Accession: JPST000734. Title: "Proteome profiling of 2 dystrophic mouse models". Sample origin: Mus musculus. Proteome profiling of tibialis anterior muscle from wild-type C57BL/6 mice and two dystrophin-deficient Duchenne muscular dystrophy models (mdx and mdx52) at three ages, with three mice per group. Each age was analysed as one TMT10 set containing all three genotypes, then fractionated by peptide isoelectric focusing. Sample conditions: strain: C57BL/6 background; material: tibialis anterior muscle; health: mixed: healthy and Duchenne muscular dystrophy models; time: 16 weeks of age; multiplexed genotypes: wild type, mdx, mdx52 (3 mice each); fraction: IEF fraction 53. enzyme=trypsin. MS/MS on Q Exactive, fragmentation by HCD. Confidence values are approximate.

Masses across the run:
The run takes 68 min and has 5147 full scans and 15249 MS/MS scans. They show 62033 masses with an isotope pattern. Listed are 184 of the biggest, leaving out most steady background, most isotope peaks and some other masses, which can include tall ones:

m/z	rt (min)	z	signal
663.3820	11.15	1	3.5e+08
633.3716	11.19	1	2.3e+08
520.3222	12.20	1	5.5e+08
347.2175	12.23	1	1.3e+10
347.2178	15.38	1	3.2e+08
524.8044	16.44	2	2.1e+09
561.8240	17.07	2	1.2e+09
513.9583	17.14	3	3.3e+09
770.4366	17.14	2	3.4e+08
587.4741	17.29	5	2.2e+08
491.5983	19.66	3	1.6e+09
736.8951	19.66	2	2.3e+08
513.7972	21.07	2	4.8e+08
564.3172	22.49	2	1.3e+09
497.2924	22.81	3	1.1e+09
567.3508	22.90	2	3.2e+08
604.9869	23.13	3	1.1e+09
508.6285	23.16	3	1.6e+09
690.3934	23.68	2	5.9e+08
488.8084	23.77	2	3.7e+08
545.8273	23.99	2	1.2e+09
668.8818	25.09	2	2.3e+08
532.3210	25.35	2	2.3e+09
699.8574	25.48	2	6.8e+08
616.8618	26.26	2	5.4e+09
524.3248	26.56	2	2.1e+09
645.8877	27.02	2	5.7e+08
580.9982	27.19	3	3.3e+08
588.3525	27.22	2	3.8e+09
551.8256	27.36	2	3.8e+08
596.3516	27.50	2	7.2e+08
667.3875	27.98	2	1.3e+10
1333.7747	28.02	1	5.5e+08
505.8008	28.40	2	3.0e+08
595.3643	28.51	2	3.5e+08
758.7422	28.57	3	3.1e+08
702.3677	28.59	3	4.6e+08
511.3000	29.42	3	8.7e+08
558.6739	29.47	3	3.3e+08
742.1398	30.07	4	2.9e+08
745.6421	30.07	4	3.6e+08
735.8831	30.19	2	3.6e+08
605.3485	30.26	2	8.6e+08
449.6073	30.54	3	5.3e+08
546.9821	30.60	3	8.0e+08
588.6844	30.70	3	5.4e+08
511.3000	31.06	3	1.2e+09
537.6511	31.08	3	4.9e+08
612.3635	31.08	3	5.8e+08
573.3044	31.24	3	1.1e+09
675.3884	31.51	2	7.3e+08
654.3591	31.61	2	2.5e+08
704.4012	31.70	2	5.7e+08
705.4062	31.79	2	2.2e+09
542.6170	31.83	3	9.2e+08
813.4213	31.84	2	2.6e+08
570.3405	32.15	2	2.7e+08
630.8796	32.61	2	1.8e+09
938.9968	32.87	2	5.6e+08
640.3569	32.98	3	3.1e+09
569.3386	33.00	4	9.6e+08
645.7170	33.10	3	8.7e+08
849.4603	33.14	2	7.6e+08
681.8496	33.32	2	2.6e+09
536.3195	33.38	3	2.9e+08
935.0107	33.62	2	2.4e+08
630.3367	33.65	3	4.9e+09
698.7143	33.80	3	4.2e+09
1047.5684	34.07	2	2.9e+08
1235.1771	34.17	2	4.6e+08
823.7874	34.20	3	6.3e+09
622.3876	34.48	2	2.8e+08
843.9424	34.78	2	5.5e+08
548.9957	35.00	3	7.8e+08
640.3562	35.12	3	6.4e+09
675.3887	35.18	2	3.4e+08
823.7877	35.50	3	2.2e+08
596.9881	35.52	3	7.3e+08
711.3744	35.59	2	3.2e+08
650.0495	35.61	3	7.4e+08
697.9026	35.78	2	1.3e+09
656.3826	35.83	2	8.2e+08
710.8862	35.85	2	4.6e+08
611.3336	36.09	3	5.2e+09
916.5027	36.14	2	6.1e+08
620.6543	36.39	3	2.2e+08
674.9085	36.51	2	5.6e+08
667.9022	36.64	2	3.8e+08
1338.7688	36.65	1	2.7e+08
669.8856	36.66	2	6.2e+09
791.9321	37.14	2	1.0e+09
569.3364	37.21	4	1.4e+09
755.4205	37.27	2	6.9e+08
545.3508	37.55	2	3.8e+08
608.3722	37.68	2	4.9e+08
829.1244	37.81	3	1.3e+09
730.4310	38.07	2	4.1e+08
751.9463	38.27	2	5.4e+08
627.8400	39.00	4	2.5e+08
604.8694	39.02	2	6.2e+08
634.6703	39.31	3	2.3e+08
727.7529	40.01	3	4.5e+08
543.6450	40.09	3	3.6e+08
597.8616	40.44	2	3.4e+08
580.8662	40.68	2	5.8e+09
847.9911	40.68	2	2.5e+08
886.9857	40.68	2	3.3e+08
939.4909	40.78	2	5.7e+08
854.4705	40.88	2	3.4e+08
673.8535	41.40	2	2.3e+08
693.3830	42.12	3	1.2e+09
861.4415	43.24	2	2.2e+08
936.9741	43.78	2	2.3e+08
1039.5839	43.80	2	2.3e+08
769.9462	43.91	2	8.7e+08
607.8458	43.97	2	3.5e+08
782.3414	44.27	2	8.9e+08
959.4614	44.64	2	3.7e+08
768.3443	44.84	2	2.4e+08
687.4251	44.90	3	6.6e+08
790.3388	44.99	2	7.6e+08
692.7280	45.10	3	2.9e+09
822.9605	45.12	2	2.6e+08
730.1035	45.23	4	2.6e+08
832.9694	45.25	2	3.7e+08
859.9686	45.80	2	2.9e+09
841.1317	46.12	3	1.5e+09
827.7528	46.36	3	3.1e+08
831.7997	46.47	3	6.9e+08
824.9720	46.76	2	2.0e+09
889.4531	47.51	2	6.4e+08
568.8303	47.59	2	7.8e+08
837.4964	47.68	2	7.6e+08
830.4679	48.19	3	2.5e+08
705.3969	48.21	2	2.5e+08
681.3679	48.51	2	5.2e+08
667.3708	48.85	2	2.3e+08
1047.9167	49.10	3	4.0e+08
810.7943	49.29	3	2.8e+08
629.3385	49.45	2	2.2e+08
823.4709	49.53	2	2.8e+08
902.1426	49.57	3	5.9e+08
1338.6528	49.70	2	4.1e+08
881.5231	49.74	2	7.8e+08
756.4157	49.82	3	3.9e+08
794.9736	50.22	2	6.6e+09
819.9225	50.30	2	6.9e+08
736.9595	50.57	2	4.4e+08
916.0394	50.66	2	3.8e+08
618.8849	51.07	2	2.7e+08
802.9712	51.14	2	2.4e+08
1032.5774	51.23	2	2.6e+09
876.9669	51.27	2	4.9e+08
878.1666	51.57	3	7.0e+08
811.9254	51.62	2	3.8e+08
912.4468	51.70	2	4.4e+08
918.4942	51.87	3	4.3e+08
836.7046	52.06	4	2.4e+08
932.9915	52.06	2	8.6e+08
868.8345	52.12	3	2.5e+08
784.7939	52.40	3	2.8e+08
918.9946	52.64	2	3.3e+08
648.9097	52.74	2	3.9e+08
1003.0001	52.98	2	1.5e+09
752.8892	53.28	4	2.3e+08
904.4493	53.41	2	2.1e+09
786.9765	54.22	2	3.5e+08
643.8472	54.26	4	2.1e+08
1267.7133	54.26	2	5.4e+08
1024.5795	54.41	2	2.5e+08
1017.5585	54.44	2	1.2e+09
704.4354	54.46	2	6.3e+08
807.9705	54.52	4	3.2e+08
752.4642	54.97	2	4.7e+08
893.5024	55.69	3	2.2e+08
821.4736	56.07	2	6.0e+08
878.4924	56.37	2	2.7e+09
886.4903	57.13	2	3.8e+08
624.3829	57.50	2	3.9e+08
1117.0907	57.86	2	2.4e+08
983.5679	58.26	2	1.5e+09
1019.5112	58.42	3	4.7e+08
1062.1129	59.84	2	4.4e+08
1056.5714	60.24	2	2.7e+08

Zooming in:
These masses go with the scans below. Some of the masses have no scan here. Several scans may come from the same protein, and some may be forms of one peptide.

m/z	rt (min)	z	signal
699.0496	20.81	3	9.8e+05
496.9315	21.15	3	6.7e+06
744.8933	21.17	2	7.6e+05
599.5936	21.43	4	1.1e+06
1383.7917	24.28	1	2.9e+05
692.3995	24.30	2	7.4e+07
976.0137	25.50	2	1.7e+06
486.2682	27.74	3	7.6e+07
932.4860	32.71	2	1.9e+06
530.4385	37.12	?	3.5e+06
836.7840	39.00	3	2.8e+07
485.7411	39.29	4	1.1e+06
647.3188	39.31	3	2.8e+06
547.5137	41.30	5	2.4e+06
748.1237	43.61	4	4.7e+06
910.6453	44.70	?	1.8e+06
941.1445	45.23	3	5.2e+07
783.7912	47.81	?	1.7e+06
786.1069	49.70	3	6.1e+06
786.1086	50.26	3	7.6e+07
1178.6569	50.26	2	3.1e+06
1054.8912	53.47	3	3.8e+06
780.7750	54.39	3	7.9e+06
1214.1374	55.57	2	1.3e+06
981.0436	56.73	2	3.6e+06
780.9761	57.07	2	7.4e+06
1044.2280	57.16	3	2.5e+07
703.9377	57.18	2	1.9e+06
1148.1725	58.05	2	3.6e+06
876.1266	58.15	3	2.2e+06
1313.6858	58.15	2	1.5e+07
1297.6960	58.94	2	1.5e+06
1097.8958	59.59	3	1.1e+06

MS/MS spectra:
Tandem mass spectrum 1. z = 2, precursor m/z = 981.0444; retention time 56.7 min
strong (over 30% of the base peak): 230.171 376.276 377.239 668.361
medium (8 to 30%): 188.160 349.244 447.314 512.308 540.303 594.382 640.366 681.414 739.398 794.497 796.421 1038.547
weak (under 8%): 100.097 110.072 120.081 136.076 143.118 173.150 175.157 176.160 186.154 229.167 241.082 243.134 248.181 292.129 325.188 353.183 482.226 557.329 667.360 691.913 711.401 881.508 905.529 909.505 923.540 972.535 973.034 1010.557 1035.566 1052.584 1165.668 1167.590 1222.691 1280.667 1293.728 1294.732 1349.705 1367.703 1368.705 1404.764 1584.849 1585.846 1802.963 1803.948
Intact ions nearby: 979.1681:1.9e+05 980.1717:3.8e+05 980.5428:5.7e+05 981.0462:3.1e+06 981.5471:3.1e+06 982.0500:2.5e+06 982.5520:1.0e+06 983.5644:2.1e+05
Peak annotations: 376.276 -> y1; 447.314 -> y2; 594.382 -> y3; 681.414 -> y4; 794.497 -> y5; 923.540 -> y6; 1052.584 -> y7; 1165.668 -> y8; 1222.691 -> y9; 1293.728 -> y10; 711.401 -> y11(2+); 1584.849 -> y12; 377.239 -> b1; 540.303 -> b2; 668.361 -> b3; 739.398 -> b4; 796.421 -> b5; 909.505 -> b6; 1038.547 -> b7; 1167.590 -> b8; 1280.667 -> b9; 1367.703 -> b10; 905.529 -> y6-H2O; 1035.566 -> y7-NH3; 1404.764 -> y11-NH3; 1349.705 -> b10-H2O; 349.244 -> a1; 512.308 -> a2; 640.366 -> a3; 881.508 -> a6; 1010.557 -> a7; 972.535 -> precursor-NH3(2+); 243.134 -> internal-LE; 292.129 -> internal-YQ; 120.081 -> Imm-F; 136.076 -> Imm-Y; 230.171 -> intact tag; 973.034 -> precursor-NH3(2+) isotope; 1294.732 -> y10 isotope
Candidate peptides:
1. [TMT6plex]-FYQAGLEELSFAK[TMT6plex]: 99%
From: Serpin B8 (Serpinb8, O08800)

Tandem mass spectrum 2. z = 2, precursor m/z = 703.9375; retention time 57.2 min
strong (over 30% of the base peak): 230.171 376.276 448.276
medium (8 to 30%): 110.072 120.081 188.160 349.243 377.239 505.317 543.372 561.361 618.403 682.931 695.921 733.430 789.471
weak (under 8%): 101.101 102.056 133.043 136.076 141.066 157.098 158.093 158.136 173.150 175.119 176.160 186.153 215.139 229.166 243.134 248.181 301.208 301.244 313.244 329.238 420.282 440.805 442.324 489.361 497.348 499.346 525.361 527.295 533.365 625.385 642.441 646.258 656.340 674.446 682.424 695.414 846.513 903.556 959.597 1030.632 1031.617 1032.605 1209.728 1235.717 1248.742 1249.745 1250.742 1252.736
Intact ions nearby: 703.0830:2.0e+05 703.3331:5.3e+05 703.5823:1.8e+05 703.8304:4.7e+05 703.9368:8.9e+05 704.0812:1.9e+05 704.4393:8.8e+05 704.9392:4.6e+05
Peak annotations: 376.276 -> y1; 505.317 -> y2; 618.403 -> y3; 733.430 -> y4; 846.513 -> y5; 959.597 -> y6; 1030.632 -> y7; 377.239 -> b1; 448.276 -> b2; 561.361 -> b3; 674.446 -> b4; 789.471 -> b5; 349.243 -> a1; 420.282 -> a2; 533.365 -> a3; 215.139 -> internal-LE-CO; 243.134 -> internal-LE; 102.056 -> Imm-E; 120.081 -> Imm-F; 230.171 -> intact tag
Candidate peptides:
1. [TMT6plex]-FALLDLEK[TMT6plex]: 99%
From: Myomesin-3 (Myom3, A2ABU4)

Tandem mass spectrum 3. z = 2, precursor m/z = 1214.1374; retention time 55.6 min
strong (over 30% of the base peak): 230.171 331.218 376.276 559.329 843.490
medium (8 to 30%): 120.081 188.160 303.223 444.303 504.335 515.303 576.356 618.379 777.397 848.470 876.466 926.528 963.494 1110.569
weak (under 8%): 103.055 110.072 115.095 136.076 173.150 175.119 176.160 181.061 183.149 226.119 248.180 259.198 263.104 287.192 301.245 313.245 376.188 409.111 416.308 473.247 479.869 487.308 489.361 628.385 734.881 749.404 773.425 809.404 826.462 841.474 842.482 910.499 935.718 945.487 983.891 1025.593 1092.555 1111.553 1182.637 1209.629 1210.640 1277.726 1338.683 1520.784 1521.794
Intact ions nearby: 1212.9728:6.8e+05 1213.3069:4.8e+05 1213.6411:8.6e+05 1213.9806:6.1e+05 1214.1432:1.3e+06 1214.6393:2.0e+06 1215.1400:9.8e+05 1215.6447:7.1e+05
Peak annotations: 376.276 -> y1; 504.335 -> y2; 618.379 -> y3; 843.490 -> y5; 331.218 -> b1; 444.303 -> b2; 559.329 -> b3; 777.397 -> b4; 876.466 -> b5; 963.494 -> b6; 1110.569 -> b7; 1209.629 -> b8; 1338.683 -> b9; 487.308 -> y2-NH3; 826.462 -> y5-NH3; 926.528 -> y6-CH4SO; 1025.593 -> y7-CH4SO; 945.487 -> b6-H2O; 1092.555 -> b7-H2O; 1520.784 -> b11-CH4SO; 303.223 -> a1; 416.308 -> a2; 749.404 -> a4; 848.470 -> a5; 226.119 -> internal-PQ; 376.188 -> internal-FVE; 120.081 -> Imm-F; 230.171 -> intact tag; 1210.640 -> b8 isotope; 1521.794 -> b11-CH4SO isotope
Candidate peptides:
1. [TMT6plex]-TIDW[Dioxidation]VSFVEVM[Oxidation]PQNQK[TMT6plex]: 90%
From: ATP synthase peripheral stalk subunit d, mitochondrial (Atp5pd, Q9DCX2)

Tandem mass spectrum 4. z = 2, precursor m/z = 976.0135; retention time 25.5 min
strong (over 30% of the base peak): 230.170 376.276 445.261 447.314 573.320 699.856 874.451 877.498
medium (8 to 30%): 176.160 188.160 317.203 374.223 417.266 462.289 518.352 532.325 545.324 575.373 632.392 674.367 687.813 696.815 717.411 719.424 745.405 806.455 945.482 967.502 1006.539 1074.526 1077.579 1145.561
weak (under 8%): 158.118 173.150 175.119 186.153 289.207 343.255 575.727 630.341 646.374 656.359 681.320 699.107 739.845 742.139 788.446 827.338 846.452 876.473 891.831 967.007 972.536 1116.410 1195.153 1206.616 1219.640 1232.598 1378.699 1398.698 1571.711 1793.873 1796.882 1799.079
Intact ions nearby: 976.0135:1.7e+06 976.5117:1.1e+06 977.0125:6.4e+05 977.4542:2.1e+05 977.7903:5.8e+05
Peak annotations: 376.276 -> y1; 447.314 -> y2; 518.352 -> y3; 575.373 -> y4; 632.392 -> y5; 719.424 -> y6; 806.455 -> y7; 877.498 -> y8; 1006.539 -> y9; 1077.579 -> y10; 1206.616 -> y11; 1378.699 -> y13; 317.203 -> b1; 374.223 -> b2; 445.261 -> b3; 573.320 -> b4; 674.367 -> b5; 745.405 -> b6; 874.451 -> b7; 945.482 -> b8; 1074.526 -> b9; 1145.561 -> b10; 1232.598 -> b11; 788.446 -> y7-H2O; 656.359 -> b5-H2O; 289.207 -> a1; 417.266 -> a3; 545.324 -> a4; 646.374 -> a5; 717.411 -> a6; 846.452 -> a7; 967.007 -> precursor-H2O(2+); 967.502 -> precursor-NH3(2+); 230.170 -> intact tag
Candidate peptides:
1. [TMT6plex]-SGAQTAEAEASSGGAAK[TMT6plex]: 99%
From: Myosin-2 (Myh2, G3UW82)

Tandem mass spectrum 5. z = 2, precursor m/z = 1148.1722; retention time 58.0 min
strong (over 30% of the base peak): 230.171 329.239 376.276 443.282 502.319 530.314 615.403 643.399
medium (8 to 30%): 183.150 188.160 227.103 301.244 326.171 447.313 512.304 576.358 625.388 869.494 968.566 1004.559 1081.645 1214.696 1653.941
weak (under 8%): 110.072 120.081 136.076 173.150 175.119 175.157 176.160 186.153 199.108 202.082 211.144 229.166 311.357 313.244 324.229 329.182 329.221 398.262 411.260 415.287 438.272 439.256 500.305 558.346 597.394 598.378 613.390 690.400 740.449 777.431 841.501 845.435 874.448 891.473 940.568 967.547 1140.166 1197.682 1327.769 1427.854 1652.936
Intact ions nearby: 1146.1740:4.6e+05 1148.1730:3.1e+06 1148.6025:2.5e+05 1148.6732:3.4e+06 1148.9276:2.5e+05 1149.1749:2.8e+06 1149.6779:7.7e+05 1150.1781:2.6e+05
Peak annotations: 376.276 -> y1; 447.313 -> y2; 576.358 -> y3; 690.400 -> y4; 777.431 -> y5; 891.473 -> y6; 1004.559 -> y7; 1214.696 -> y9; 1327.769 -> y10; 1652.936 -> y13; 329.239 -> b1; 443.282 -> b2; 530.314 -> b3; 643.399 -> b4; 740.449 -> b5; 869.494 -> b6; 968.566 -> b7; 1081.645 -> b8; 558.346 -> y3-H2O; 874.448 -> y6-NH3; 512.304 -> b3-H2O; 625.388 -> b4-H2O; 301.244 -> a1; 415.287 -> a2; 502.319 -> a3; 615.403 -> a4; 841.501 -> a6; 940.568 -> a7; 183.150 -> internal-LP-CO; 199.108 -> internal-PE-CO; 202.082 -> internal-NS; 211.144 -> internal-LP; 227.103 -> internal-PE; 324.229 -> internal-LPI; 326.171 -> internal-PEV; 438.272 -> internal-PILN; 439.256 -> internal-LPEV; 230.171 -> intact tag
Candidate peptides:
1. [TMT6plex]-VNSLPEVLPILNSNEAK[TMT6plex]: 99%
From: Integrin alpha-6 (Itga6, Q61739)

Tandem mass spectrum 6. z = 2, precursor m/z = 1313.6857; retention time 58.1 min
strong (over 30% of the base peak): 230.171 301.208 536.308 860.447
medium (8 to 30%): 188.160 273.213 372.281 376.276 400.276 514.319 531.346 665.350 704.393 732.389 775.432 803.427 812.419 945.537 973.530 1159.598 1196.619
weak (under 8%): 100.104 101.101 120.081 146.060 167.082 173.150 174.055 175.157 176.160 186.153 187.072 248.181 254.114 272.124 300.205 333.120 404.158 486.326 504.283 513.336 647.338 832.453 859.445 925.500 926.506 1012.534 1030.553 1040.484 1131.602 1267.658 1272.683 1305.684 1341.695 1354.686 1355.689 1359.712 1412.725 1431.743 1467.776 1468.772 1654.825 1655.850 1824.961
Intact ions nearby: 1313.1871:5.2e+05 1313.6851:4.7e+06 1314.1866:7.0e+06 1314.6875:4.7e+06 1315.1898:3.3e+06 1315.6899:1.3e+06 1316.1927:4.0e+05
Peak annotations: 376.276 -> y1; 536.308 -> y2; 665.350 -> y3; 812.419 -> y4; 925.500 -> y5; 1012.534 -> y6; 1196.619 -> y8; 1267.658 -> y9; 1354.686 -> y10; 1467.776 -> y11; 301.208 -> b1; 400.276 -> b2; 514.319 -> b3; 732.389 -> b4; 803.427 -> b5; 860.447 -> b6; 973.530 -> b7; 1030.553 -> b8; 1159.598 -> b9; 1272.683 -> b10; 1359.712 -> b11; 647.338 -> y3-H2O; 1341.695 -> b11-H2O; 273.213 -> a1; 372.281 -> a2; 486.326 -> a3; 704.393 -> a4; 775.432 -> a5; 832.453 -> a6; 945.537 -> a7; 1131.602 -> a9; 187.072 -> internal-GE; 254.114 -> internal-PSS-H2O; 272.124 -> internal-PSS; 333.120 -> internal-NW[Dioxidation]; 404.158 -> internal-NW[Dioxidation]A; 120.081 -> Imm-F; 230.171 -> intact tag; 1355.689 -> y10 isotope
Candidate peptides:
1. [TMT6plex]-AVNW[Dioxidation]AGIGELSAPSSLFEC[Carbamidomethyl]K[TMT6plex]: 90%
From: Myomesin-3 (Myom3, A2ABU4)

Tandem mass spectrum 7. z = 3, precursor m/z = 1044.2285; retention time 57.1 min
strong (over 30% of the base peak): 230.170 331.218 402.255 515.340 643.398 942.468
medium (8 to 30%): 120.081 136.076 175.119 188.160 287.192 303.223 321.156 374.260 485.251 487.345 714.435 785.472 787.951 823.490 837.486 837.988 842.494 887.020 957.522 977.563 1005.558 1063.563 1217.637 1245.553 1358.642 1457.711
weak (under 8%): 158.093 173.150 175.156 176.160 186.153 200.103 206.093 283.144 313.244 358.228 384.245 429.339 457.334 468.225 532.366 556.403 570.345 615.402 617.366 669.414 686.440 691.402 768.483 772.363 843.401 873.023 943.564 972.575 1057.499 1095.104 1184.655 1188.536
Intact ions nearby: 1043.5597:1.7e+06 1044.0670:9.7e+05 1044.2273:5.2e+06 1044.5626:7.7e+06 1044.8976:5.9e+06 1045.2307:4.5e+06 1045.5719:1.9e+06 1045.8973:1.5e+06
Peak annotations: 175.119 -> y1; 485.251 -> y3; 772.363 -> y6; 843.401 -> y7; 942.468 -> y8; 1057.499 -> y9; 1188.536 -> y10; 1245.553 -> y11; 1358.642 -> y12; 1457.711 -> y13; 957.522 -> y15(2+); 1063.563 -> y17(2+); 331.218 -> b1; 402.255 -> b2; 515.340 -> b3; 643.398 -> b4; 714.435 -> b5; 785.472 -> b6; 842.494 -> b7; 1005.558 -> b8; 1217.637 -> b10; 787.951 -> b11(2+); 837.486 -> b12(2+); 887.020 -> b13(2+); 943.564 -> b14(2+); 1095.104 -> b17(2+); 158.093 -> y1-NH3; 321.156 -> y2-NH3; 468.225 -> y3-NH3; 384.245 -> b2-H2O; 303.223 -> a1; 374.260 -> a2; 487.345 -> a3; 615.402 -> a4; 686.440 -> a5; 977.563 -> a8; 200.103 -> internal-QA; 429.339 -> internal-K[TMT6plex]V-CO; 457.334 -> internal-K[TMT6plex]V; 556.403 -> internal-K[TMT6plex]VV; 570.345 -> internal-PDK[TMT6plex]; 669.414 -> internal-PDK[TMT6plex]V; 768.483 -> internal-PDK[TMT6plex]VV; 120.081 -> Imm-F; 136.076 -> Imm-Y; 230.170 -> intact tag; 837.988 -> b12(2+) isotope
Candidate peptides:
1. [TMT6plex]-TAIQAAGYPDK[TMT6plex]VVIGMDVAASEFYR: 99%
From: Beta-enolase (Eno3, P21550)

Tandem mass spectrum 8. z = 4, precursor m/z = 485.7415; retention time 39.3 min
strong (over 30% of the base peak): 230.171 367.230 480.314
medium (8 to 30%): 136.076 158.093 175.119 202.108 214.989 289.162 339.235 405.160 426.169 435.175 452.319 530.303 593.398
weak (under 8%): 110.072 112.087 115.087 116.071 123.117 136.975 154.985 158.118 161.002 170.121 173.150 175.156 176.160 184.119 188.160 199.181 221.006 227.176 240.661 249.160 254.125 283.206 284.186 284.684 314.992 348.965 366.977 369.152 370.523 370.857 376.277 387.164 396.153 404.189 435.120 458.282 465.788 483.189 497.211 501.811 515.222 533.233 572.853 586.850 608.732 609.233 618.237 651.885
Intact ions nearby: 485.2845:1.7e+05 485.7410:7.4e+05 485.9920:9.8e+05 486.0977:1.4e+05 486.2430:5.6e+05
Peak annotations: 175.119 -> y1; 289.162 -> y3; 404.189 -> y4; 435.175 -> y8(2+); 367.230 -> b1; 184.119 -> b1(2+); 480.314 -> b2; 240.661 -> b2(2+); 593.398 -> b3; 158.093 -> y1-NH3; 387.164 -> y4-NH3; 426.169 -> y8-H2O(2+); 608.732 -> y11-H2O(2+); 339.235 -> a1; 452.319 -> a2; 199.181 -> internal-IL-CO; 227.176 -> internal-IL; 110.072 -> Imm-H; 112.087 -> Imm-R-NH3; 136.076 -> Imm-Y; 230.171 -> intact tag
Candidate peptides:
1. [TMT6plex]-HILIYSDVAQEDGGR and a calcium ion in place of two protons (+37.947 Da), position not fixed by the fragments: 90%
From: Myosin-binding protein C, fast-type (Mybpc2, Q5XKE0)

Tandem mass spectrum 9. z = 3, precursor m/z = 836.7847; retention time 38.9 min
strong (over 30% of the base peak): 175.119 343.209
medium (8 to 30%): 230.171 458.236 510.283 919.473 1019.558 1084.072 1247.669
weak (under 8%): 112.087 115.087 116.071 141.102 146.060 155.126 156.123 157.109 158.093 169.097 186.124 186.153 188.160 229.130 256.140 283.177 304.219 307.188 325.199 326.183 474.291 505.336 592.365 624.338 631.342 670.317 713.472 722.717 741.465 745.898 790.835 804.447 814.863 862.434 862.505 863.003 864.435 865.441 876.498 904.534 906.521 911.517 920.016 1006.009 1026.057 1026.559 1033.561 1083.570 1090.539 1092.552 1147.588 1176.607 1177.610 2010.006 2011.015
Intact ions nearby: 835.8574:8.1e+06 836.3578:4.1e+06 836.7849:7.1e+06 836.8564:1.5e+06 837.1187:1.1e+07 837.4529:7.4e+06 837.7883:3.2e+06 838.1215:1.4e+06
Peak annotations: 175.119 -> y1; 343.209 -> y3; 458.236 -> y4; 670.317 -> y6; 631.342 -> y9(2+); 741.465 -> b3; 904.534 -> b4; 1019.558 -> b5; 510.283 -> b5(2+); 1247.669 -> b7; 624.338 -> b7(2+); 876.498 -> b9(2+); 920.016 -> b10(2+); 1026.057 -> b12(2+); 1083.570 -> b13(2+); 157.109 -> y1-H2O; 158.093 -> y1-NH3; 229.130 -> y2-NH3; 325.199 -> y3-H2O; 326.183 -> y3-NH3; 713.472 -> a3; 141.102 -> internal-PA-CO; 169.097 -> internal-PA; 505.336 -> internal-FK[TMT6plex]; 592.365 -> internal-FK[TMT6plex]S; 112.087 -> Imm-R-NH3; 230.171 -> intact tag; 1026.559 -> b12(2+) isotope; 1084.072 -> b13(2+) isotope
Candidate peptides:
1. [TMT6plex]-N[Ammonia-loss]GK[TMT6plex]YDLDFK[TMT6plex]SPDDPAR: 70%
2. another sequence or form: 30%
From: Beta-enolase (Eno3, P21550), if the peptide is right

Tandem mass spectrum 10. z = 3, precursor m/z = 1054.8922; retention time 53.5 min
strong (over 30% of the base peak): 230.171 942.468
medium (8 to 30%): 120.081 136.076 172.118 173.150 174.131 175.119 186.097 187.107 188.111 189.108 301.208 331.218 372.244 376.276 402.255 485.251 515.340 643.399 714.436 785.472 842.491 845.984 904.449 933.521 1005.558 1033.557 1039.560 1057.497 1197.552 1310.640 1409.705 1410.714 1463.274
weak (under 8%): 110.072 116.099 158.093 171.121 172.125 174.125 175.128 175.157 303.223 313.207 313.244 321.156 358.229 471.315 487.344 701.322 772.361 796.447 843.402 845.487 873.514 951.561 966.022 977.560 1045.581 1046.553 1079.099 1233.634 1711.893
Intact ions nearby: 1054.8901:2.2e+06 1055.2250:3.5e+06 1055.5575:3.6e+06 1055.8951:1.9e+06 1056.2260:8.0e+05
Compared with scan 7, the neutral mass is about 31.99 Da heavier. Shared peaks include that scan's b7, b8, y1, y3, y6, y7, y8 and y9.
Peak annotations: 175.119 -> y1; 485.251 -> y3; 701.322 -> y5; 772.361 -> y6; 843.402 -> y7; 942.468 -> y8; 1057.497 -> y9; 331.218 -> b1; 402.255 -> b2; 515.340 -> b3; 643.399 -> b4; 714.436 -> b5; 785.472 -> b6; 842.491 -> b7; 1005.558 -> b8; 1233.634 -> b10; 845.487 -> b12(2+); 951.561 -> b14(2+); 158.093 -> y1-NH3; 321.156 -> y2-NH3; 1197.552 -> y11-CH4SO; 1310.640 -> y12-CH4SO; 1409.705 -> y13-CH4SO; 303.223 -> a1; 487.344 -> a3; 977.560 -> a8; 1033.557 -> precursor-CH4SO(3+); 120.081 -> Imm-F; 136.076 -> Imm-Y; 230.171 -> intact tag; 845.984 -> b12(2+) isotope; 1410.714 -> y13-CH4SO isotope
Candidate peptides:
1. [TMT6plex]-TAIQAAGYP[Oxidation]DK[TMT6plex]VVIGM[Oxidation]DVAASEFYR: 75%
2. another sequence or form: 25%
From: Beta-enolase (Eno3, P21550), if the peptide is right

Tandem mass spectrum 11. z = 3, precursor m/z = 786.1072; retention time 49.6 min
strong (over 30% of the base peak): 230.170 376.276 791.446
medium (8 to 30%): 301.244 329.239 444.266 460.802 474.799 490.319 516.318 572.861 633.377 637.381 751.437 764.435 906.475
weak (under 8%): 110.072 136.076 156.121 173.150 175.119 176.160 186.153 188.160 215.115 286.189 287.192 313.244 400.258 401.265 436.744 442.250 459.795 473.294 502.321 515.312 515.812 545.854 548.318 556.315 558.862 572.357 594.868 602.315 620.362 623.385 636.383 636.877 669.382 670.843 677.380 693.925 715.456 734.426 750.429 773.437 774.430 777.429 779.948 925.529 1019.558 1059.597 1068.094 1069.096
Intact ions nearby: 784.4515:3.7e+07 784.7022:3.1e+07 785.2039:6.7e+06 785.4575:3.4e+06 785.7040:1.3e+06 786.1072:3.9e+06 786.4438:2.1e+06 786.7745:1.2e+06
Peak annotations: 376.276 -> y1; 490.319 -> y2; 633.377 -> y3; 734.426 -> y4; 791.446 -> y5; 906.475 -> y6; 1019.558 -> y7; 329.239 -> b1; 444.266 -> b2; 401.265 -> b3(2+); 474.799 -> b4(2+); 548.318 -> b5(2+); 669.382 -> b7(2+); 473.294 -> y2-NH3; 773.437 -> y5-H2O; 301.244 -> a1; 620.362 -> internal-DK[TMT6plex]F; 230.170 -> intact tag
Candidate peptides:
1. [TMT6plex]-VDK[TMT6plex]FM[Oxidation]IELDGTE[Methyl]NK[TMT6plex]: 90%
From: Beta-enolase (Eno3, P21550)

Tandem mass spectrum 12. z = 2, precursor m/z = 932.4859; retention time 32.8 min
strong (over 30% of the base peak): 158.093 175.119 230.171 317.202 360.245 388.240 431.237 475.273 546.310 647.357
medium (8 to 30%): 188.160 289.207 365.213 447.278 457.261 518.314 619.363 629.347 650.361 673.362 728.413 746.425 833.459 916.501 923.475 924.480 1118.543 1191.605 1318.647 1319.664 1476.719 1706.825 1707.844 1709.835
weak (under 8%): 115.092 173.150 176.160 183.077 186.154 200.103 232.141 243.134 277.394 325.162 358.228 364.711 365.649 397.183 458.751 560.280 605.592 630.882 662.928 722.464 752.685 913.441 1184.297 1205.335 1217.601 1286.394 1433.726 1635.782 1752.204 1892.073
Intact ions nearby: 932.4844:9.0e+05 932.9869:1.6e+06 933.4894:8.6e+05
Peak annotations: 175.119 -> y1; 232.141 -> y2; 431.237 -> y4; 560.280 -> y5; 673.362 -> y6; 1118.543 -> y10; 1476.719 -> y14; 317.202 -> b1; 388.240 -> b2; 475.273 -> b3; 546.310 -> b4; 647.357 -> b5; 746.425 -> b6; 833.459 -> b7; 1191.605 -> b10; 1433.726 -> b12; 158.093 -> y1-NH3; 913.441 -> y8-NH3; 457.261 -> b3-H2O; 629.347 -> b5-H2O; 728.413 -> b6-H2O; 916.501 -> b8-H2O; 289.207 -> a1; 360.245 -> a2; 447.278 -> a3; 518.314 -> a4; 619.363 -> a5; 923.475 -> precursor-H2O(2+); 200.103 -> internal-AQ; 243.134 -> internal-EL; 230.171 -> intact tag
Candidate peptides:
1. [TMT6plex]-SASATVSTQELEAQGR: 99%
From: Protein phosphatase 1 regulatory subunit 3A (Ppp1r3a, Q99MR9)

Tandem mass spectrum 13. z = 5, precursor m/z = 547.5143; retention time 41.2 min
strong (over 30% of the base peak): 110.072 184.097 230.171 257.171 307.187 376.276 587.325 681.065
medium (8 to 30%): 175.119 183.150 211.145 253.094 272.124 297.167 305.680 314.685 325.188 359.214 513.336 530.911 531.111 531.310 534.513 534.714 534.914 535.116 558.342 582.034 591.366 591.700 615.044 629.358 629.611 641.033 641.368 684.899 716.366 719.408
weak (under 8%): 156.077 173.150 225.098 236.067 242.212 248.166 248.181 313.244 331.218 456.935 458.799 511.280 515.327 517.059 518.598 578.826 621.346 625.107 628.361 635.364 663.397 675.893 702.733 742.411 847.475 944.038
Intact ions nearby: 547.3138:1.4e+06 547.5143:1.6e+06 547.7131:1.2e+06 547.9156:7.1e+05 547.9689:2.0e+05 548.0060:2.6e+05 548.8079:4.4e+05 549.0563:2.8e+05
Peak annotations: 376.276 -> y1; 513.336 -> y2; 257.171 -> y2(2+); 628.361 -> y3; 314.685 -> y3(2+); 635.364 -> y10(3+); 359.214 -> b1; 587.325 -> b3; 716.366 -> b4; 515.327 -> b7(3+); 558.342 -> b8(3+); 591.366 -> b9(3+); 615.044 -> b10(3+); 305.680 -> y3-H2O(2+); 944.038 -> y10-NH3(2+); 331.218 -> a1; 534.513 -> precursor-CH4SO(5+); 110.072 -> Imm-H; 230.171 -> intact tag; 534.714 -> precursor-CH4SO(5+) isotope; 534.914 -> precursor-CH4SO(5+) 2nd isotope; 535.116 -> precursor-CH4SO(5+) 3rd isotope; 591.700 -> b9(3+) isotope
Candidate peptides:
1. [TMT6plex]-ELDELK[TMT6plex]K[TMT6plex]EVAM[Oxidation]DDHK[TMT6plex] picked at isotope +1: 99%
From: Sodium/potassium-transporting ATPase subunit alpha-2 (Atp1a2, Q6PIE5)

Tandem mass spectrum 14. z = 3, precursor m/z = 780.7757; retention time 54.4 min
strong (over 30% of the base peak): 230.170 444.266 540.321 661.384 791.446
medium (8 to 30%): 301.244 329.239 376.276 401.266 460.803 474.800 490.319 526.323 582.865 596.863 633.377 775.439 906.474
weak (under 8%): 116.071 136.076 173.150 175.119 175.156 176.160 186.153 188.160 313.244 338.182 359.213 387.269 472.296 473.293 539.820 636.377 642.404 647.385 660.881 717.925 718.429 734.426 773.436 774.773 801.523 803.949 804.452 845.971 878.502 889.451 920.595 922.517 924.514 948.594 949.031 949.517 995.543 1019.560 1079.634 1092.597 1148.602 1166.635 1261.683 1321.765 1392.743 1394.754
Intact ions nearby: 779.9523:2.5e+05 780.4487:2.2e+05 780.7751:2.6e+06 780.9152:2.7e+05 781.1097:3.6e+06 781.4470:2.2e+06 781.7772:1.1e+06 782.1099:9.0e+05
Relative to scan 11, the neutral mass is about 15.99 Da lighter. Recurring here: that scan's b4(2+), y1, y2, y3, y4, y5, y6 and y7. Shifted by that mass, divided by the ion's charge: that scan's b5(2+) to 540.321, b7(2+) to 661.384.
Peak annotations: 376.276 -> y1; 490.319 -> y2; 633.377 -> y3; 734.426 -> y4; 791.446 -> y5; 906.474 -> y6; 1019.560 -> y7; 1148.602 -> y8; 1261.683 -> y9; 949.031 -> y12(2+); 329.239 -> b1; 444.266 -> b2; 801.523 -> b3; 401.266 -> b3(2+); 948.594 -> b4; 474.800 -> b4(2+); 1079.634 -> b5; 540.321 -> b5(2+); 596.863 -> b6(2+); 1321.765 -> b7; 661.384 -> b7(2+); 717.925 -> b8(2+); 775.439 -> b9(2+); 803.949 -> b10(2+); 473.293 -> y2-NH3; 773.436 -> y5-H2O; 889.451 -> y6-NH3; 301.244 -> a1; 920.595 -> a4; 774.773 -> precursor-H2O(3+); 636.377 -> internal-K[TMT6plex]FM; 230.170 -> intact tag; 718.429 -> b8(2+) isotope; 804.452 -> b10(2+) isotope
Candidate peptides:
1. [TMT6plex]-VDK[TMT6plex]FMIELDGTE[Methyl]NK[TMT6plex]: 90%
From: Beta-enolase (Eno3, P21550)

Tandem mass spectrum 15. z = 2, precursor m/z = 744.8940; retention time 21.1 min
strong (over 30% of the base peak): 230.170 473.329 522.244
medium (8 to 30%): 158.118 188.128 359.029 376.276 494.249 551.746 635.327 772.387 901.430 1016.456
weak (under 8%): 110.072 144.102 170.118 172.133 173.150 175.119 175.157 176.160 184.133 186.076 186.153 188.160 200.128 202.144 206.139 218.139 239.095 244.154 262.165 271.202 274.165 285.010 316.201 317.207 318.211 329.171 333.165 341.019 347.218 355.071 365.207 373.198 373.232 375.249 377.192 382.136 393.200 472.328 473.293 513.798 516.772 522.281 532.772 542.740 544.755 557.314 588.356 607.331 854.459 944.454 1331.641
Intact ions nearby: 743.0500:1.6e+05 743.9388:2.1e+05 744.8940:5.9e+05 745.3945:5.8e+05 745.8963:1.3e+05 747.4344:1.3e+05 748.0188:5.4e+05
Peak annotations: 376.276 -> y1; 473.329 -> y2; 588.356 -> y3; 854.459 -> y5; 393.200 -> b1; 522.244 -> b2; 635.327 -> b3; 772.387 -> b4; 901.430 -> b5; 1016.456 -> b6; 365.207 -> a1; 494.249 -> a2; 607.331 -> a3; 382.136 -> internal-HED; 110.072 -> Imm-H; 230.170 -> intact tag
Candidate peptides:
1. [TMT6plex]-M[Dioxidation]EIHEDPK[TMT6plex]: 90%
From: Myosin-binding protein C, fast-type (Mybpc2, Q5XKE0)

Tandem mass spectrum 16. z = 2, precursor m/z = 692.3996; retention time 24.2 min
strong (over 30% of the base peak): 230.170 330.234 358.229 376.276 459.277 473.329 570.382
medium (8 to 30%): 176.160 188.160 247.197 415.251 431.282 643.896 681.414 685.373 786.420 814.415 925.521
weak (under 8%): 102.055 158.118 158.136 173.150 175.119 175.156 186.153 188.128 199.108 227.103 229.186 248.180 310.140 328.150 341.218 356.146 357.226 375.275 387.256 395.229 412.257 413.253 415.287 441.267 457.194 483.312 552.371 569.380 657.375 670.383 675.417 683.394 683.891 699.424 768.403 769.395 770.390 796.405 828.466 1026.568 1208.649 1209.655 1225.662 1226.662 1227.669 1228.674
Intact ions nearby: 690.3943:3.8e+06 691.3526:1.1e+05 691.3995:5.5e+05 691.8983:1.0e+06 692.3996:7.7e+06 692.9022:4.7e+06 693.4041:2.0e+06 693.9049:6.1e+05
Peak annotations: 376.276 -> y1; 473.329 -> y2; 570.382 -> y3; 699.424 -> y4; 828.466 -> y5; 925.521 -> y6; 1026.568 -> y7; 358.229 -> b1; 459.277 -> b2; 685.373 -> b4; 814.415 -> b5; 552.371 -> y3-H2O; 681.414 -> y4-H2O; 441.267 -> b2-H2O; 796.405 -> b5-H2O; 330.234 -> a1; 431.282 -> a2; 657.375 -> a4; 786.420 -> a5; 683.394 -> precursor-H2O(2+); 683.891 -> precursor-NH3(2+); 199.108 -> internal-TP; 227.103 -> internal-PE; 310.140 -> internal-TPE-H2O; 328.150 -> internal-TPE; 356.146 -> internal-PEE; 457.194 -> internal-TPEE; 102.055 -> Imm-E; 230.170 -> intact tag
Candidate peptides:
1. [TMT6plex]-QTPEEPPK[TMT6plex]: 99%
From: Myosin-binding protein C, fast-type (Mybpc2, Q5XKE0)

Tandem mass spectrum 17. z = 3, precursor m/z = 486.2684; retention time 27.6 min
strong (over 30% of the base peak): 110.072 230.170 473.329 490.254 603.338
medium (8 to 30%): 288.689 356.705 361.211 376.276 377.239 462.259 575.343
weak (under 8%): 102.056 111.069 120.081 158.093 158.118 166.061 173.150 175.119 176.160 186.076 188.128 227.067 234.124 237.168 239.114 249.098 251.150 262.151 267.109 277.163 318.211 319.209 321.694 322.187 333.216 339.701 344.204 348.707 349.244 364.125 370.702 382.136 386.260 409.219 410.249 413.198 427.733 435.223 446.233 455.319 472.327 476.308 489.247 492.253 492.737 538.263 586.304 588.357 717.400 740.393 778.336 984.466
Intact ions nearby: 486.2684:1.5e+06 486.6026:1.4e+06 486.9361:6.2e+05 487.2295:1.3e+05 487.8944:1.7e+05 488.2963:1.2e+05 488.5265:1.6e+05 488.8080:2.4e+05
Relative to scan 15, the neutral mass is about 31.99 Da lighter. Recurring here: that scan's y1, y2 and y3. Moved by the same mass: scan 15's b1 to 361.211, b2 to 490.254, b3 to 603.338, b4 to 740.393, b6 to 984.466.
Peak annotations: 376.276 -> y1; 473.329 -> y2; 237.168 -> y2(2+); 588.357 -> y3; 717.400 -> y4; 427.733 -> y5(2+); 361.211 -> b1; 490.254 -> b2; 603.338 -> b3; 740.393 -> b4; 370.702 -> b4(2+); 435.223 -> b5(2+); 984.466 -> b6; 492.737 -> b6(2+); 455.319 -> y2-H2O; 333.216 -> a1; 462.259 -> a2; 575.343 -> a3; 239.114 -> internal-HE-CO; 249.098 -> internal-HE-H2O; 251.150 -> internal-IH; 267.109 -> internal-HE; 364.125 -> internal-HED-H2O; 382.136 -> internal-HED; 102.056 -> Imm-E; 110.072 -> Imm-H; 230.170 -> intact tag
Candidate peptides:
1. [TMT6plex]-MEIHEDPK[TMT6plex]: 99%
From: Myosin-binding protein C, fast-type (Mybpc2, Q5XKE0)

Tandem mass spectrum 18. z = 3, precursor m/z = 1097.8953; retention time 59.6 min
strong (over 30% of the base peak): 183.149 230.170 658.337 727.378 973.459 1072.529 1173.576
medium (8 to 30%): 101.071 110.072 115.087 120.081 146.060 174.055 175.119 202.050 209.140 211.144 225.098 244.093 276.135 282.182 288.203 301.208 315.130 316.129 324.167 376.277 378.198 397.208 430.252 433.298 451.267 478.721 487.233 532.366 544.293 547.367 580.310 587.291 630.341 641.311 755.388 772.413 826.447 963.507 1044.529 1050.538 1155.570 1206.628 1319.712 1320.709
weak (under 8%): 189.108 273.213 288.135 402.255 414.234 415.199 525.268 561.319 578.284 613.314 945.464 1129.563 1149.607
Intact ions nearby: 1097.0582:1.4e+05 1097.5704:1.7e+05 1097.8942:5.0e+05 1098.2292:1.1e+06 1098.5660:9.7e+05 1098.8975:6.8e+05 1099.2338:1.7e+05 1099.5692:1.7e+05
Peak annotations: 175.119 -> y1; 288.203 -> y2; 451.267 -> y3; 580.310 -> y4; 727.378 -> y5; 826.447 -> y6; 963.507 -> y7; 1050.538 -> y8; 1149.607 -> y9; 1206.628 -> y10; 1319.712 -> y11; 301.208 -> b1; 430.252 -> b2; 544.293 -> b3; 658.337 -> b4; 755.388 -> b5; 973.459 -> b6; 1072.529 -> b7; 1173.576 -> b8; 641.311 -> b4-NH3; 1155.570 -> b8-H2O; 273.213 -> a1; 402.255 -> a2; 630.341 -> a4; 945.464 -> a6; 1044.529 -> a7; 183.149 -> internal-PI-CO; 211.144 -> internal-PI; 225.098 -> internal-SH; 244.093 -> internal-EN; 276.135 -> internal-QF; 282.182 -> internal-PIA; 288.135 -> internal-PW[Dioxidation]-CO; 315.130 -> internal-ADQ; 316.129 -> internal-PW[Dioxidation]; 324.167 -> internal-VSH; 397.208 -> internal-PIAD; 415.199 -> internal-PW[Dioxidation]V; 525.268 -> internal-PIADQ; 101.071 -> Imm-Q; 110.072 -> Imm-H; 120.081 -> Imm-F; 230.170 -> intact tag; 1320.709 -> y11 isotope
Candidate peptides:
1. [TMT6plex]-AENNPW[Dioxidation]VTPIADQFQLGVSHVFEYIR: 90%
From: Ras suppressor protein 1 (Rsu1, Q01730)

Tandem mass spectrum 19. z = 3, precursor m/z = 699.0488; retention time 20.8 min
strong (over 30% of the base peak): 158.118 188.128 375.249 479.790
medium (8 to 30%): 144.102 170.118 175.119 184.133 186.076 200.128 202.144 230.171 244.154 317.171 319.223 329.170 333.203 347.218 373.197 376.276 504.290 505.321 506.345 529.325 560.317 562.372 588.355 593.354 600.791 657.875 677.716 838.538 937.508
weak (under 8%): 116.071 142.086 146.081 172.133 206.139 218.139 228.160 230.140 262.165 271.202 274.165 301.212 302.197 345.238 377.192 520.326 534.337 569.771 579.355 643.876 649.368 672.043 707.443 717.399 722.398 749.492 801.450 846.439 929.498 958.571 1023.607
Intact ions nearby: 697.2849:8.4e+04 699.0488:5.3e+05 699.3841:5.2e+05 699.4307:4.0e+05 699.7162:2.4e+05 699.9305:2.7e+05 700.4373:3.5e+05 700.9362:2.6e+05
Peak annotations: 376.276 -> y1; 505.321 -> y2; 958.571 -> b4; 479.790 -> b4(2+); 529.325 -> b5(2+); 593.354 -> b6(2+); 657.875 -> b7(2+); 722.398 -> b8(2+); 244.154 -> y2-H2O(2+); 588.355 -> y3-CH4SO; 717.399 -> y4-CH4SO; 846.439 -> y5-CH4SO; 649.368 -> b7-NH3(2+); 677.716 -> precursor-CH4SO(3+); 230.171 -> intact tag
Candidate peptides:
1. [TMT6plex]-K[TMT6plex]QQDVQEEM[Oxidation]EK[TMT6plex]: 99%
From: Tetratricopeptide repeat protein 5 (Ttc5, Q99LG4)

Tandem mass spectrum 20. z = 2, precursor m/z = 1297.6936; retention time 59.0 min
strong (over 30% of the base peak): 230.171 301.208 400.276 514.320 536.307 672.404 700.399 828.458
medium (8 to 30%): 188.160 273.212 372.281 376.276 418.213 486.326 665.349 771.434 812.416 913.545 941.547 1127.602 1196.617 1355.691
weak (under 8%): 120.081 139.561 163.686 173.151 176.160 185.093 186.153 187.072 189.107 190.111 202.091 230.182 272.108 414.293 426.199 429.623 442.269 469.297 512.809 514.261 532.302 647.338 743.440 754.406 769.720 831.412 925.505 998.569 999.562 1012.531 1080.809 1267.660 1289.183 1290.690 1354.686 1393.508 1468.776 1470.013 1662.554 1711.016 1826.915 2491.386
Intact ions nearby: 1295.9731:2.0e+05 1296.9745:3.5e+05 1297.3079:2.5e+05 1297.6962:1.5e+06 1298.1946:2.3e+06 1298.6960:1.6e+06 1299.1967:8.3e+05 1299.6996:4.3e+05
Relative to scan 6, this peptide measures about 31.98 Da lighter. The peaks in common include scan 6's y2, y3, y4, y5, y6, y8, y9 and y10. Moved by the same mass: scan 6's b4 to 700.399, b5 to 771.434, b6 to 828.458, b7 to 941.547, b8 to 998.569.
Peak annotations: 376.276 -> y1; 536.307 -> y2; 665.349 -> y3; 812.416 -> y4; 925.505 -> y5; 1012.531 -> y6; 1196.617 -> y8; 1267.660 -> y9; 1354.686 -> y10; 301.208 -> b1; 400.276 -> b2; 514.320 -> b3; 700.399 -> b4; 771.434 -> b5; 828.458 -> b6; 941.547 -> b7; 998.569 -> b8; 1127.602 -> b9; 647.338 -> y3-H2O; 754.406 -> b5-NH3; 273.212 -> a1; 372.281 -> a2; 486.326 -> a3; 672.404 -> a4; 743.440 -> a5; 913.545 -> a7; 1289.183 -> precursor-NH3(2+); 185.093 -> internal-PS; 187.072 -> internal-GE; 120.081 -> Imm-F; 230.171 -> intact tag
Candidate peptides:
1. [TMT6plex]-AVNWAGIGELSAPSSLFEC[Carbamidomethyl]K[TMT6plex]: 99%
From: Myomesin-3 (Myom3, A2ABU4)

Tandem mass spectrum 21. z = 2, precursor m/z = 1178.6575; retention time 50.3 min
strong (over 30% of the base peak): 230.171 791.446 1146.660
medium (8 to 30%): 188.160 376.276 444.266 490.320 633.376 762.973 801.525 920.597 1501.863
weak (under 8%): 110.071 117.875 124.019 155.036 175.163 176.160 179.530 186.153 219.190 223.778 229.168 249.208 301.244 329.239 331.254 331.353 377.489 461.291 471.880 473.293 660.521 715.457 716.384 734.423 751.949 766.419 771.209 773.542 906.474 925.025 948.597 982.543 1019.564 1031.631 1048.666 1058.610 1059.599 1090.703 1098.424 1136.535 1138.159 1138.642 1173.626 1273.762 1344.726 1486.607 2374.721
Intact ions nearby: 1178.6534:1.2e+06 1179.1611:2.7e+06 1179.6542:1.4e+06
The same neutral mass as scan 11, in a different charge state. Shared peaks include that scan's b2, y1, y2, y3, y4, y5, y6 and y7.
Peak annotations: 376.276 -> y1; 490.320 -> y2; 633.376 -> y3; 734.423 -> y4; 791.446 -> y5; 906.474 -> y6; 1019.564 -> y7; 329.239 -> b1; 444.266 -> b2; 801.525 -> b3; 948.597 -> b4; 473.293 -> y2-NH3; 1344.726 -> y10-CH4SO; 1031.631 -> b5-CH4SO; 1273.762 -> b7-CH4SO; 1501.863 -> b9-CH4SO; 301.244 -> a1; 920.597 -> a4; 1146.660 -> precursor-CH4SO(2+); 230.171 -> intact tag
Candidate peptides:
1. [TMT6plex]-VDK[TMT6plex]FM[Oxidation]IELDGTE[Methyl]NK[TMT6plex]: 90%
From: Beta-enolase (Eno3, P21550)

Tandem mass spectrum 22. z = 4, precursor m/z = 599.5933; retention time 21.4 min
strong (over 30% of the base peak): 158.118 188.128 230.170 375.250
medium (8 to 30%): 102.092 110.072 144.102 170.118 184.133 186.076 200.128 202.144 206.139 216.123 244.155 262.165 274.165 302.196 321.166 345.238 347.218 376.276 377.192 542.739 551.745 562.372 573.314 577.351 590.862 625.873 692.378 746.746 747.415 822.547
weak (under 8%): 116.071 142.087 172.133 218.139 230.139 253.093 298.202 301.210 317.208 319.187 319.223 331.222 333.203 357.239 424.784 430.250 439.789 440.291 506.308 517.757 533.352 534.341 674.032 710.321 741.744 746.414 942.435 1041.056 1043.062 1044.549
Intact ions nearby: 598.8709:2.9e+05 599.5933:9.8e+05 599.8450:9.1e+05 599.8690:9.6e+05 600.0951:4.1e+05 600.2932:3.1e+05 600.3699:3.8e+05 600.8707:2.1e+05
Peak annotations: 376.276 -> y1; 424.784 -> y3(2+); 625.873 -> y7(2+); 301.210 -> b1; 430.250 -> b2; 573.314 -> b6(2+); 674.032 -> b12(3+); 230.170 -> intact tag
Candidate peptides:
1. [TMT6plex]-AENEK[TMT6plex]DATTEK[TMT6plex]N[Deamidated]K[TMT6plex]: 40%
2. another sequence or form: 60%
From: Ryanodine receptor 1 (Ryr1, E9PZQ0), if the peptide is right

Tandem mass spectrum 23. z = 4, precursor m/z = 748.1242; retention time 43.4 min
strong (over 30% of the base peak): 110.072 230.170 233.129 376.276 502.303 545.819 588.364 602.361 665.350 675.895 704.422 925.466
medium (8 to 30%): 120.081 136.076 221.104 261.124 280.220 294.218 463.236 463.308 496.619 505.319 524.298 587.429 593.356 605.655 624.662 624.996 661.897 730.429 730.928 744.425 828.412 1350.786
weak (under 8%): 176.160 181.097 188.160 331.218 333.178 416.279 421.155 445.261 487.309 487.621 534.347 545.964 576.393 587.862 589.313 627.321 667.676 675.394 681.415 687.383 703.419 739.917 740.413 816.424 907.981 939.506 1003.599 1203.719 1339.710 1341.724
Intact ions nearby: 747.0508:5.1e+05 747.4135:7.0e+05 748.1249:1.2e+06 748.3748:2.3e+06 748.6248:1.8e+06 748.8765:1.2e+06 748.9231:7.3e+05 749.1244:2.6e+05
Peak annotations: 376.276 -> y1; 505.319 -> y2; 665.350 -> y3; 333.178 -> y3(2+); 828.412 -> y4; 925.466 -> y5; 463.236 -> y5(2+); 587.429 -> b1; 294.218 -> b1(2+); 416.279 -> b3(2+); 1003.599 -> b5; 502.303 -> b5(2+); 545.819 -> b6(2+); 1203.719 -> b7; 602.361 -> b7(2+); 1350.786 -> b8; 675.895 -> b8(2+); 744.425 -> b9(2+); 496.619 -> b9(3+); 487.309 -> y2-H2O; 593.356 -> b7-H2O(2+); 233.129 -> internal-PY-CO; 261.124 -> internal-PY; 421.155 -> internal-PYC[Carbamidomethyl]; 110.072 -> Imm-H; 120.081 -> Imm-F; 136.076 -> Imm-Y; 230.170 -> intact tag
Candidate peptides:
1. [TMT6plex]-K[TMT6plex]PFGN[Deamidated]SLFHM[Oxidation]EDGEPYC[Carbamidomethyl]EK[TMT6plex]: 98%
From: LIM domain-binding protein 3 (Ldb3, Q9JKS4)

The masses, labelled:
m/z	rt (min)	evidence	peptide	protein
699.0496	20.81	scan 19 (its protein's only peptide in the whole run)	[TMT6plex]-K[TMT6plex]QQDVQEEM[Oxidation]EK[TMT6plex]	Ttc5 (rests on one peptide)
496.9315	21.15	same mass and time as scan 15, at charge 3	[TMT6plex]-M[Dioxidation]EIHEDPK[TMT6plex]	Mybpc2
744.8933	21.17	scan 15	[TMT6plex]-M[Dioxidation]EIHEDPK[TMT6plex]	Mybpc2
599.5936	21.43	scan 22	[TMT6plex]-AENEK[TMT6plex]DATTEK[TMT6plex]N[Deamidated]K[TMT6plex] (only a guess)	Ryr1, if the peptide is right
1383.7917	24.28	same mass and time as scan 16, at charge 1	[TMT6plex]-QTPEEPPK[TMT6plex]	Mybpc2
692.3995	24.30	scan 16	[TMT6plex]-QTPEEPPK[TMT6plex]	Mybpc2
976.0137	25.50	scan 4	[TMT6plex]-SGAQTAEAEASSGGAAK[TMT6plex]	Myh2
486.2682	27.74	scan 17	[TMT6plex]-MEIHEDPK[TMT6plex]	Mybpc2
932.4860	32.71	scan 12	[TMT6plex]-SASATVSTQELEAQGR	Ppp1r3a
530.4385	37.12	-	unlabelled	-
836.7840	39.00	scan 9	[TMT6plex]-N[Ammonia-loss]GK[TMT6plex]YDLDFK[TMT6plex]SPDDPAR (uncertain)	Eno3, if the peptide is right
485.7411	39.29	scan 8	[TMT6plex]-HILIYSDVAQEDGGR, carrying a calcium ion in place of two protons (+37.947 Da) at an undetermined site	Mybpc2
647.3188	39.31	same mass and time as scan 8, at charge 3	[TMT6plex]-HILIYSDVAQEDGGR plus a calcium ion in place of two protons (+37.947 Da), site not determined	Mybpc2
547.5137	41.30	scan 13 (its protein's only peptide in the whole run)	[TMT6plex]-ELDELK[TMT6plex]K[TMT6plex]EVAM[Oxidation]DDHK[TMT6plex] picked at isotope +1	Atp1a2 (rests on one peptide)
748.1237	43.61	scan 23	[TMT6plex]-K[TMT6plex]PFGN[Deamidated]SLFHM[Oxidation]EDGEPYC[Carbamidomethyl]EK[TMT6plex]	Ldb3
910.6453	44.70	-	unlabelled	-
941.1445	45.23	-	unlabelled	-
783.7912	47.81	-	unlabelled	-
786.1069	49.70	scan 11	[TMT6plex]-VDK[TMT6plex]FM[Oxidation]IELDGTE[Methyl]NK[TMT6plex]	Eno3
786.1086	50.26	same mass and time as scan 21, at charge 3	[TMT6plex]-VDK[TMT6plex]FM[Oxidation]IELDGTE[Methyl]NK[TMT6plex]	Eno3
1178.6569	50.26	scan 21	[TMT6plex]-VDK[TMT6plex]FM[Oxidation]IELDGTE[Methyl]NK[TMT6plex]	Eno3
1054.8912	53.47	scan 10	[TMT6plex]-TAIQAAGYP[Oxidation]DK[TMT6plex]VVIGM[Oxidation]DVAASEFYR (uncertain)	Eno3, if the peptide is right
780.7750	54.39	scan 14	[TMT6plex]-VDK[TMT6plex]FMIELDGTE[Methyl]NK[TMT6plex]	Eno3
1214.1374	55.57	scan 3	[TMT6plex]-TIDW[Dioxidation]VSFVEVM[Oxidation]PQNQK[TMT6plex]	Atp5pd
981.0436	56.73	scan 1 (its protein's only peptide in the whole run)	[TMT6plex]-FYQAGLEELSFAK[TMT6plex]	Serpinb8 (rests on one peptide)
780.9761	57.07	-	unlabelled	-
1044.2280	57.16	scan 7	[TMT6plex]-TAIQAAGYPDK[TMT6plex]VVIGMDVAASEFYR	Eno3
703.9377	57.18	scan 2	[TMT6plex]-FALLDLEK[TMT6plex]	Myom3
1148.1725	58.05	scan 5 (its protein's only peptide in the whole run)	[TMT6plex]-VNSLPEVLPILNSNEAK[TMT6plex]	Itga6 (rests on one peptide)
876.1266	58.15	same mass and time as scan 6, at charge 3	[TMT6plex]-AVNW[Dioxidation]AGIGELSAPSSLFEC[Carbamidomethyl]K[TMT6plex]	Myom3
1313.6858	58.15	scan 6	[TMT6plex]-AVNW[Dioxidation]AGIGELSAPSSLFEC[Carbamidomethyl]K[TMT6plex]	Myom3
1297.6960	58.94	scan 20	[TMT6plex]-AVNWAGIGELSAPSSLFEC[Carbamidomethyl]K[TMT6plex]	Myom3
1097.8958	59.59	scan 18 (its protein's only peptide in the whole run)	[TMT6plex]-AENNPW[Dioxidation]VTPIADQFQLGVSHVFEYIR	Rsu1 (rests on one peptide)

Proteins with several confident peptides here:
- Scans 2, 6 and 20: 2 peptides of Myomesin-3 (Myom3, A2ABU4). These scans cover residues 561-568 and 778-797 of its 1439 residues.
- Scans 7, 11, 14 and 21: 2 peptides of Beta-enolase (Eno3, P21550). These scans cover residues 90-103 and 229-253 of its 434 residues. Scans 9 and 10 may belong here too.
- Scans 8, 15, 16 and 17: 3 peptides of Myosin-binding protein C, fast-type (Mybpc2, Q5XKE0). These scans cover residues 25-32, 399-413 and 1081-1088 of its 1136 residues.